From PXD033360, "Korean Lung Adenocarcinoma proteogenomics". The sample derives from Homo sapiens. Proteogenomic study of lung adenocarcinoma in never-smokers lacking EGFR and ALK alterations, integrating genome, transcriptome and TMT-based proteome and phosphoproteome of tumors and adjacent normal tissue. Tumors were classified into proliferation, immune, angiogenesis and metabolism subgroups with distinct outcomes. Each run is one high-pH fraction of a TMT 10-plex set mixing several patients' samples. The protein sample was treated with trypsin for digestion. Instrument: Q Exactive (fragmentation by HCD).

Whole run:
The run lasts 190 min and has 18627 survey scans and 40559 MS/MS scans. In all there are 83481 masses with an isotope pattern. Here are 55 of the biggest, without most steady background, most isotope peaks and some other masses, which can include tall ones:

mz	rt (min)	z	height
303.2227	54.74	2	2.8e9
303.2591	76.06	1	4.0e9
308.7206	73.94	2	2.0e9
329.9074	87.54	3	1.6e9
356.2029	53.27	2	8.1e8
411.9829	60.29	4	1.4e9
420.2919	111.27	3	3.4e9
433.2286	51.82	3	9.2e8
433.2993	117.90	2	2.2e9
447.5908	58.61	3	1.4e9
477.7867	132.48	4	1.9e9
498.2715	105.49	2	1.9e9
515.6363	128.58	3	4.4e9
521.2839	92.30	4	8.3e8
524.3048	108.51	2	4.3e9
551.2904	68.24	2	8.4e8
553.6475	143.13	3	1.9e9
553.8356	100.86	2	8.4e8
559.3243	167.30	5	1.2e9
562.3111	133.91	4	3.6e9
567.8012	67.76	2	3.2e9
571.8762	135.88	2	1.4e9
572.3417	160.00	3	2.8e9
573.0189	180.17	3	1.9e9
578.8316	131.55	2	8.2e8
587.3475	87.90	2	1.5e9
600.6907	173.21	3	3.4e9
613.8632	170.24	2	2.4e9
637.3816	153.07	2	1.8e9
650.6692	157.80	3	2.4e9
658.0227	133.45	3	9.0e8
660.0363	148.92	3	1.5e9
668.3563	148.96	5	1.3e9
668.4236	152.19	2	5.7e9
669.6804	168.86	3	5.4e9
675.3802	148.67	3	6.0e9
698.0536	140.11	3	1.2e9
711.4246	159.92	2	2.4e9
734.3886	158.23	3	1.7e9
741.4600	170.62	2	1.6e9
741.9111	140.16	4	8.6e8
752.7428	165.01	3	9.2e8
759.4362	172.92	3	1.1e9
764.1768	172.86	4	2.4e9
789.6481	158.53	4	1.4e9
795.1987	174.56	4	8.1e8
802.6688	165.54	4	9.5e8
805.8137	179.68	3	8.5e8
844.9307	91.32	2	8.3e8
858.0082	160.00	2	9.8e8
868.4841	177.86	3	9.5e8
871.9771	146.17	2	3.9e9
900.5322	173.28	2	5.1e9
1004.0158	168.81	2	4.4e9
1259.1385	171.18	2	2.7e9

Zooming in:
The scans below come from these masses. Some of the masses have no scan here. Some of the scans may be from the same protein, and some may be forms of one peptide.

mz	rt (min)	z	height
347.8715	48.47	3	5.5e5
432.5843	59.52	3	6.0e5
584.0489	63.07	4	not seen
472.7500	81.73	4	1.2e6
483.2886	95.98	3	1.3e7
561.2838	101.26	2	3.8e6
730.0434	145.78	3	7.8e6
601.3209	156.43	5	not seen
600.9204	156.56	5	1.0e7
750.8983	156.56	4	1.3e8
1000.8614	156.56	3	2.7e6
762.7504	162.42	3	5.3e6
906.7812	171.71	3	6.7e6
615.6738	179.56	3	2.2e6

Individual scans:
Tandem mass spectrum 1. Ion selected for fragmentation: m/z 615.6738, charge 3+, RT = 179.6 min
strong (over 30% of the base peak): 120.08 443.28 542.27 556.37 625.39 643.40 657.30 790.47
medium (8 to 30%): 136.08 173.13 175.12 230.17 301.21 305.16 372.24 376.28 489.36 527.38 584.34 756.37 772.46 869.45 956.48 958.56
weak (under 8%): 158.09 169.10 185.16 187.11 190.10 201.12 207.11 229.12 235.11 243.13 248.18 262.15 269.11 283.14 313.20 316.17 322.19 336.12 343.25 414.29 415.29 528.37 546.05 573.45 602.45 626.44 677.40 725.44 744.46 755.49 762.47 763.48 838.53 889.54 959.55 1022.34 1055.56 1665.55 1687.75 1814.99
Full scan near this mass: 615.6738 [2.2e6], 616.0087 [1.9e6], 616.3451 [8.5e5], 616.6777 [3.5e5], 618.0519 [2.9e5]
What it could be:
1. (+229.16)-AAALSFVSLVDGYFR [0.99]
Protein: Non-receptor tyrosine-protein kinase TYK2 (TYK2, P29597)
Fragment matches:
- 175.12: y1
- 322.19: y2
- 542.27: y4
- 657.30: y5
- 756.37: y6
- 869.45: y7
- 956.48: y8
- 1055.56: y9
- 301.21: b1
- 372.24: b2
- 443.28: b3
- 556.37: b4
- 643.40: b5
- 790.47: b6
- 889.54: b7
- 158.09: y1-NH3
- 305.16: y2-NH3
- 625.39: b5-H2O
- 772.46: b6-H2O
- 958.56: b8-H2O
- 415.29: a3
- 528.37: a4
- 762.47: a6
- 169.10: internal VS-H2O
- 173.13: internal LS-CO
- 187.11: internal VS
- 201.12: internal LS
- 207.11: internal SF-CO
- 235.11: internal SF
- 336.12: internal DGY
- 120.08: immonium F
- 136.08: immonium Y
- 230.17: whole tag

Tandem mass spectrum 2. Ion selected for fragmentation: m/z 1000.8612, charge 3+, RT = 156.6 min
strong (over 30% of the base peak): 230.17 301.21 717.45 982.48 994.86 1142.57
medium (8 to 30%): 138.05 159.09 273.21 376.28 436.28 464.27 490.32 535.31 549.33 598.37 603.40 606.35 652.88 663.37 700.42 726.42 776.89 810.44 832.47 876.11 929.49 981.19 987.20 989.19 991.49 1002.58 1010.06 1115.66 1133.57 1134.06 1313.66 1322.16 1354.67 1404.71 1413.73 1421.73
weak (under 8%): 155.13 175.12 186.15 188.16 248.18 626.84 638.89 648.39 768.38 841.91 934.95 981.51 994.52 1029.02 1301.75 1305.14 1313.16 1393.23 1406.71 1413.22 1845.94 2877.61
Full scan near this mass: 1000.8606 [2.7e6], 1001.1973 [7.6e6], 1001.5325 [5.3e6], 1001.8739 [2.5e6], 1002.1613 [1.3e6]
What it could be:
1. (+229.16)-AYAAGFGDRREEFWLGLDNLNK(+229.16) [0.99]
Protein: Tenascin (TNC, P24821)
Fragment matches:
- 376.28: y1
- 490.32: y2
- 603.40: y3
- 717.45: y4
- 832.47: y5
- 1002.58: y7
- 1115.66: y8
- 1301.75: y9
- 1010.06: y14++
- 301.21: b1
- 464.27: b2
- 535.31: b3
- 606.35: b4
- 663.37: b5
- 810.44: b6
- 982.48: b8
- 776.89: b12++
- 1142.57: b18++
- 1313.16: b21++
- 700.42: y4-NH3
- 549.33: y8-H2O++
- 1406.71: b11-NH3
- 768.38: b12-NH3++
- 841.91: b13-NH3++
- 934.95: b14-NH3++
- 991.49: b15-NH3++
- 1133.57: b18-H2O++
- 1134.06: b18-NH3++
- 273.21: a1
- 436.28: a2
- 994.86: parent-H2O+++
- 159.09: immonium W
- 230.17: whole tag
- 1313.66: b21++ iso1

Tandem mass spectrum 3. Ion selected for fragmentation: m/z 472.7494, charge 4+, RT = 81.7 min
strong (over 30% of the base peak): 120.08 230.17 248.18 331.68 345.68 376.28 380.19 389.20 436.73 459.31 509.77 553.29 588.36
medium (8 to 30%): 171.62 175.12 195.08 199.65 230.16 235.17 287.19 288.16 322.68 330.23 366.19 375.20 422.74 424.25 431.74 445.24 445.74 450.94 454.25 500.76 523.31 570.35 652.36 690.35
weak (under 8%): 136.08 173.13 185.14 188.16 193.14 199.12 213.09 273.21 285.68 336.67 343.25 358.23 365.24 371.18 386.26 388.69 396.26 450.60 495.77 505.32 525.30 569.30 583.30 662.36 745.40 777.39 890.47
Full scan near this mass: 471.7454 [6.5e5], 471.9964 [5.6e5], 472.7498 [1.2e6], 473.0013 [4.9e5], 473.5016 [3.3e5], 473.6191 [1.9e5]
What it could be:
1. (+229.16)-GHEHSIQFAEM(+15.99)K(+229.16) [0.99]
Protein: Tenascin (TNC, P24821)
Fragment matches:
- 376.28: y1
- 523.31: y2
- 652.36: y3
- 287.19: b1
- 424.25: b2
- 553.29: b3
- 690.35: b4
- 345.68: b4++
- 777.39: b5
- 389.20: b5++
- 890.47: b6
- 445.74: b6++
- 509.77: b7++
- 583.30: b8++
- 459.31: y2-CH4SO
- 588.36: y3-CH4SO
- 336.67: b4-H2O++
- 380.19: b5-H2O++
- 436.73: b6-H2O++
- 500.76: b7-H2O++
- 396.26: a2
- 525.30: a3
- 662.36: a4
- 120.08: immonium F
- 230.17: whole tag

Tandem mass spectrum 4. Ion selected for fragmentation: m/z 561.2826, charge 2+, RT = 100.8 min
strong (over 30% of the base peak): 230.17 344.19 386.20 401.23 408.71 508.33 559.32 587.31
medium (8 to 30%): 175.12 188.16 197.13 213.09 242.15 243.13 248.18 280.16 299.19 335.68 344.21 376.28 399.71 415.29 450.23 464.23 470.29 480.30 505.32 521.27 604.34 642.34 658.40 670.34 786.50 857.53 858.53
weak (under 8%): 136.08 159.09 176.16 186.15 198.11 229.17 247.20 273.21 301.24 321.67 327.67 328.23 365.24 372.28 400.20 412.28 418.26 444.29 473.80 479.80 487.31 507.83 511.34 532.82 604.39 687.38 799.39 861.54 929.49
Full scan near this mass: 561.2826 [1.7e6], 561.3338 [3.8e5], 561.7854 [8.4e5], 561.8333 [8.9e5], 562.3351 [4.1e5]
What it could be: unidentified

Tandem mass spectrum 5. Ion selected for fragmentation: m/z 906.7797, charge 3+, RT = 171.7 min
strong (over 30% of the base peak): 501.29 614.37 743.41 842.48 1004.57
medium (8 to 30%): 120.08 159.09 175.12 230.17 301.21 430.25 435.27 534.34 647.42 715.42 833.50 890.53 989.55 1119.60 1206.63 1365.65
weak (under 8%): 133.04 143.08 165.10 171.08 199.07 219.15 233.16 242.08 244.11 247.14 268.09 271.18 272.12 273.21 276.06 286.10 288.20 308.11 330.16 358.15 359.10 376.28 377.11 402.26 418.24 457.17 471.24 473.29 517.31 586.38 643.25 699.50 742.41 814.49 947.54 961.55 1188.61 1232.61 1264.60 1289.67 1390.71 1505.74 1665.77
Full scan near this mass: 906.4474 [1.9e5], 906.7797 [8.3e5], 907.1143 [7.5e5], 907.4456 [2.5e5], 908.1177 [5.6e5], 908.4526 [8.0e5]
What it could be:
1. (+229.16)-AEALEVFC(+57.02)DM(+15.99)TSDGGGWIVFLR [0.90]
Protein: Tenascin (TNC, P24821)
Fragment matches:
- 175.12: y1
- 288.20: y2
- 435.27: y3
- 534.34: y4
- 647.42: y5
- 833.50: y6
- 890.53: y7
- 947.54: y8
- 1004.57: y9
- 1119.60: y10
- 1206.63: y11
- 301.21: b1
- 430.25: b2
- 501.29: b3
- 614.37: b4
- 743.41: b5
- 842.48: b6
- 989.55: b7
- 1264.60: b9
- 271.18: y2-NH3
- 418.24: y3-NH3
- 517.31: y4-NH3
- 1188.61: y11-H2O
- 1289.67: y12-H2O
- 1390.71: y13-CH4SO
- 1505.74: y14-CH4SO
- 1665.77: y15-CH4SO
- 273.21: a1
- 402.26: a2
- 473.29: a3
- 586.38: a4
- 715.42: a5
- 814.49: a6
- 961.55: a7
- 219.15: internal VF-CO
- 244.11: internal GW
- 247.14: internal VF
- 276.06: internal C(+57.02)D
- 308.11: internal FC(+57.02)
- 358.15: internal GGGW
- 120.08: immonium F
- 133.04: immonium C(cam)
- 159.09: immonium W
- 230.17: whole tag

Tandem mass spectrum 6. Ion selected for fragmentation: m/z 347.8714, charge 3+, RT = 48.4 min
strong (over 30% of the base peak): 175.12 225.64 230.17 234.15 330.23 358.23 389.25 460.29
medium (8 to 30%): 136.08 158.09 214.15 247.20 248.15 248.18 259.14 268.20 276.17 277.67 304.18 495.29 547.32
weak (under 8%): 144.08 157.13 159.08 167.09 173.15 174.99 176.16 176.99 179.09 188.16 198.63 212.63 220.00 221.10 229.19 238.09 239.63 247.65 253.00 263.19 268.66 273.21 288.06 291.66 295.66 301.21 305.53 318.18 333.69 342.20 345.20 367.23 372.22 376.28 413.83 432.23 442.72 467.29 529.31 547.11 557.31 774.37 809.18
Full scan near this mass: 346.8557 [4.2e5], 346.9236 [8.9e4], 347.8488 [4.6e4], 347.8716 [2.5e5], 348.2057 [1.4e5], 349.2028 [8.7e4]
What it could be:
1. (+229.16)-QHSALTR [0.99]
Protein: Non-receptor tyrosine-protein kinase TYK2 (TYK2, P29597)
Fragment matches:
- 175.12: y1
- 276.17: y2
- 389.25: y3
- 460.29: y4
- 547.32: y5
- 358.23: b1
- 495.29: b2
- 248.15: b2++
- 291.66: b3++
- 158.09: y1-NH3
- 259.14: y2-NH3
- 372.22: y3-NH3
- 529.31: y5-H2O
- 333.69: y6-H2O++
- 239.63: b2-NH3++
- 318.18: b4-H2O++
- 330.23: a1
- 467.29: a2
- 159.08: internal SA
- 230.17: whole tag

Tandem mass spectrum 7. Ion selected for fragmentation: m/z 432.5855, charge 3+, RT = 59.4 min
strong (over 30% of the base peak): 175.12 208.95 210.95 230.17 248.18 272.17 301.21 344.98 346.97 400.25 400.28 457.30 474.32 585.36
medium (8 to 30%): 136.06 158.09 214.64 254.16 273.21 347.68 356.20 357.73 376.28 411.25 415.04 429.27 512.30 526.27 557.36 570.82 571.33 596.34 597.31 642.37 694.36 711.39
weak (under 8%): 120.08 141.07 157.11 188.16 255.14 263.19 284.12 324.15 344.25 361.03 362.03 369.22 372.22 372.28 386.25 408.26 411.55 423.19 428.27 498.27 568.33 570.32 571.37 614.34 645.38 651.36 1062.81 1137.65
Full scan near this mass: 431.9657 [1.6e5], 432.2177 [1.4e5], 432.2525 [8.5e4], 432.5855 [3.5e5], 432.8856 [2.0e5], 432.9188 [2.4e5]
What it could be:
1. (+229.16)-AVGQPADRPR [0.99]
Protein: Non-receptor tyrosine-protein kinase TYK2 (TYK2, P29597)
Fragment matches:
- 175.12: y1
- 272.17: y2
- 428.27: y3
- 214.64: y3++
- 614.34: y5
- 711.39: y6
- 356.20: y6++
- 498.27: y9++
- 301.21: b1
- 400.28: b2
- 457.30: b3
- 585.36: b4
- 157.11: y1-H2O
- 158.09: y1-NH3
- 254.16: y2-H2O
- 255.14: y2-NH3
- 411.25: y3-NH3
- 526.27: y4-NH3
- 597.31: y5-NH3
- 694.36: y6-NH3
- 347.68: y6-NH3++
- 568.33: b4-NH3
- 273.21: a1
- 372.28: a2
- 557.36: a4
- 284.12: internal PAD
- 230.17: whole tag

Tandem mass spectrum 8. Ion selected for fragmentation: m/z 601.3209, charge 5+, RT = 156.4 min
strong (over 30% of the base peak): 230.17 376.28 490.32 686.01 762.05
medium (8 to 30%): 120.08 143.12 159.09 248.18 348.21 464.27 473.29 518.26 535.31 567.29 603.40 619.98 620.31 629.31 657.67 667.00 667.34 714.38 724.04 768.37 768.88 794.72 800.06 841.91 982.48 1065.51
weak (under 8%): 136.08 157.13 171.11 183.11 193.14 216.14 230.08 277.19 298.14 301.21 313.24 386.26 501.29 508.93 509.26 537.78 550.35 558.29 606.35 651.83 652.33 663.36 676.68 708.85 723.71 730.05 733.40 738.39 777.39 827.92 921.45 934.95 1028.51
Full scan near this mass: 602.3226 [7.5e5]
What it could be:
1. (+229.16)-AYAAGFGDRREEFWLGLDNLNK(+229.16) isolated at M+2 [0.95]
Protein: Tenascin (TNC, P24821)
Fragment matches:
- 376.28: y1
- 490.32: y2
- 603.40: y3
- 301.21: b1
- 464.27: b2
- 535.31: b3
- 606.35: b4
- 663.36: b5
- 982.48: b8
- 518.26: b12+++
- 567.29: b13+++
- 629.31: b14+++
- 667.00: b15+++
- 1028.51: b16++
- 686.01: b16+++
- 723.71: b17+++
- 762.05: b18+++
- 800.06: b19+++
- 473.29: y2-NH3
- 768.37: b12-NH3++
- 841.91: b13-NH3++
- 934.95: b14-NH3++
- 143.12: internal LG-CO
- 171.11: internal LG
- 230.08: internal DN
- 120.08: immonium F
- 136.08: immonium Y
- 159.09: immonium W
- 230.17: whole tag
- 667.34: b15+++ iso1
- 724.04: b17+++ iso1
- 768.88: b12-NH3++ iso1

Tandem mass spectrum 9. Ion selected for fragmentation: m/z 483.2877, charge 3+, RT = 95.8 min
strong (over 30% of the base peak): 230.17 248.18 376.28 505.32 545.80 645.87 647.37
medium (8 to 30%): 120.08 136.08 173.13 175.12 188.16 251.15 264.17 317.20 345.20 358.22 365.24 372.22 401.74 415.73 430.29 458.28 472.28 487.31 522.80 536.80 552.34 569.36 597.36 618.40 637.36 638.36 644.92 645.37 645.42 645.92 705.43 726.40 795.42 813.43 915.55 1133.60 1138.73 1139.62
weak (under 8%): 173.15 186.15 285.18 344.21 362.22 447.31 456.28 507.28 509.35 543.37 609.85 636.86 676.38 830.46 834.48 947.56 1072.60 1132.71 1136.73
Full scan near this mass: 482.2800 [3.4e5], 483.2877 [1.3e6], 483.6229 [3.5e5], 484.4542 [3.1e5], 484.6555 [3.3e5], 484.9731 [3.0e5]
What it could be:
1. (+229.16)-DRIESLEK(+229.16) [0.99]
Protein: Cell division cycle 5-like protein (CDC5L, Q99459)
Fragment matches:
- 376.28: y1
- 505.32: y2
- 618.40: y3
- 705.43: y4
- 834.48: y5
- 947.56: y6
- 552.34: y7++
- 345.20: b1
- 251.15: b2++
- 372.22: b4++
- 830.46: b5
- 415.73: b5++
- 472.28: b6++
- 536.80: b7++
- 487.31: y2-H2O
- 344.21: y4-H2O++
- 597.36: b3-NH3
- 726.40: b4-NH3
- 813.43: b5-NH3
- 317.20: a1
- 230.17: whole tag

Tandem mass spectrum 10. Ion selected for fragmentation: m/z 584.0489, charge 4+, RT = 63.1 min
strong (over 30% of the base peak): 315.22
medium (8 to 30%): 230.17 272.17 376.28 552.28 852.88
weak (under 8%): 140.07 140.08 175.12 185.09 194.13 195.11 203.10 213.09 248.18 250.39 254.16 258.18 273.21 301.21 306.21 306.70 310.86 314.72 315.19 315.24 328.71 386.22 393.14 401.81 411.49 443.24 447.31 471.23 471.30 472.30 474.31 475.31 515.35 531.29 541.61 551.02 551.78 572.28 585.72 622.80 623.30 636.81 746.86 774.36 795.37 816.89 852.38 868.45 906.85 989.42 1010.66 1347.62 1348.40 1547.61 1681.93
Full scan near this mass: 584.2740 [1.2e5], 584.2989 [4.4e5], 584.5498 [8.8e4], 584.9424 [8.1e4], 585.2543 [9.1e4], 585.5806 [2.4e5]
What it could be:
1. (+229.16)-AAQRDNEEETTDDPRK(+229.16) [0.99]
Protein: Cell division cycle 5-like protein (CDC5L, Q99459)
Fragment matches:
- 376.28: y1
- 315.22: y3++
- 531.29: y7++
- 301.21: b1
- 328.71: b4++
- 386.22: b5++
- 443.24: b6++
- 572.28: b8++
- 636.81: b9++
- 795.37: b12++
- 852.88: b13++
- 515.35: y2-NH3
- 258.18: y2-NH3++
- 306.70: y3-NH3++
- 868.45: b6-NH3
- 273.21: a1
- 185.09: internal DP-CO
- 203.10: internal TT
- 213.09: internal DP
- 254.16: internal PR
- 471.23: internal AQRD
- 230.17: whole tag

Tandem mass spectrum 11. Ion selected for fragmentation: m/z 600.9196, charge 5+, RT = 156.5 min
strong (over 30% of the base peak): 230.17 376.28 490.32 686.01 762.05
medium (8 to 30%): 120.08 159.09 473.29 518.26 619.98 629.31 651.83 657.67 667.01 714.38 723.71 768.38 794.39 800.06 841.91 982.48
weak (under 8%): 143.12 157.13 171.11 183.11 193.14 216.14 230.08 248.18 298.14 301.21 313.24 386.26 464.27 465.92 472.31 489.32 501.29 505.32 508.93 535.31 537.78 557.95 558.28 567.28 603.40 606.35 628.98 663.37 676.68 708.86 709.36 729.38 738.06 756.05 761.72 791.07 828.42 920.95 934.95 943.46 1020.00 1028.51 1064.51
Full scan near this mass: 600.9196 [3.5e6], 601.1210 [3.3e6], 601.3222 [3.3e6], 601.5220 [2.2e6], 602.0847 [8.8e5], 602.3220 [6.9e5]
Same neutral mass as scan 2, in a different charge state and at about the same time. The peaks in common include scan 2's b2, b3, b4, b5, b8, y1, y2 and y3.
What it could be:
1. (+229.16)-AYAAGFGDRREEFWLGLDNLNK(+229.16) [0.99]
Protein: Tenascin (TNC, P24821)
Fragment matches:
- 376.28: y1
- 490.32: y2
- 603.40: y3
- 301.21: b1
- 464.27: b2
- 535.31: b3
- 606.35: b4
- 663.37: b5
- 982.48: b8
- 518.26: b12+++
- 567.28: b13+++
- 943.46: b14++
- 629.31: b14+++
- 667.01: b15+++
- 1028.51: b16++
- 686.01: b16+++
- 723.71: b17+++
- 762.05: b18+++
- 800.06: b19+++
- 472.31: y2-H2O
- 473.29: y2-NH3
- 768.38: b12-NH3++
- 841.91: b13-NH3++
- 934.95: b14-NH3++
- 1020.00: b16-NH3++
- 143.12: internal LG-CO
- 171.11: internal LG
- 230.08: internal DN
- 120.08: immonium F
- 159.09: immonium W
- 230.17: whole tag

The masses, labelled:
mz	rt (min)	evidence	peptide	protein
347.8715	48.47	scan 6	(+229.16)-QHSALTR	TYK2
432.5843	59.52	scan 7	(+229.16)-AVGQPADRPR	TYK2
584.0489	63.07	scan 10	(+229.16)-AAQRDNEEETTDDPRK(+229.16)	CDC5L
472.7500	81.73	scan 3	(+229.16)-GHEHSIQFAEM(+15.99)K(+229.16)	TNC
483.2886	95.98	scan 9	(+229.16)-DRIESLEK(+229.16)	CDC5L
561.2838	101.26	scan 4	unknown	-
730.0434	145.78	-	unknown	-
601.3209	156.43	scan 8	(+229.16)-AYAAGFGDRREEFWLGLDNLNK(+229.16) isolated at M+2	TNC
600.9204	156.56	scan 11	(+229.16)-AYAAGFGDRREEFWLGLDNLNK(+229.16)	TNC
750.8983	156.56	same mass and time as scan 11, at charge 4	(+229.16)-AYAAGFGDRREEFWLGLDNLNK(+229.16)	TNC
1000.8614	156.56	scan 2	(+229.16)-AYAAGFGDRREEFWLGLDNLNK(+229.16)	TNC
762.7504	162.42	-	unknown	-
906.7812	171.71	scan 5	(+229.16)-AEALEVFC(+57.02)DM(+15.99)TSDGGGWIVFLR	TNC
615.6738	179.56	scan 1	(+229.16)-AAALSFVSLVDGYFR	TYK2

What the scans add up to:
- Scans 1, 6 and 7: 3 peptides of Non-receptor tyrosine-protein kinase TYK2 (TYK2, P29597). These scans cover residues 225-231, 361-370 and 411-425 of its 1187 residues.
- Scans 2, 3, 5, 8 and 11: 3 peptides of Tenascin (TNC, P24821). These scans cover residues 2007-2028, 2042-2063 and 2174-2185 of its 2201 residues.
- Scans 9 and 10: 2 peptides of Cell division cycle 5-like protein (CDC5L, Q99459). These scans cover residues 107-122 and 687-694 of its 802 residues.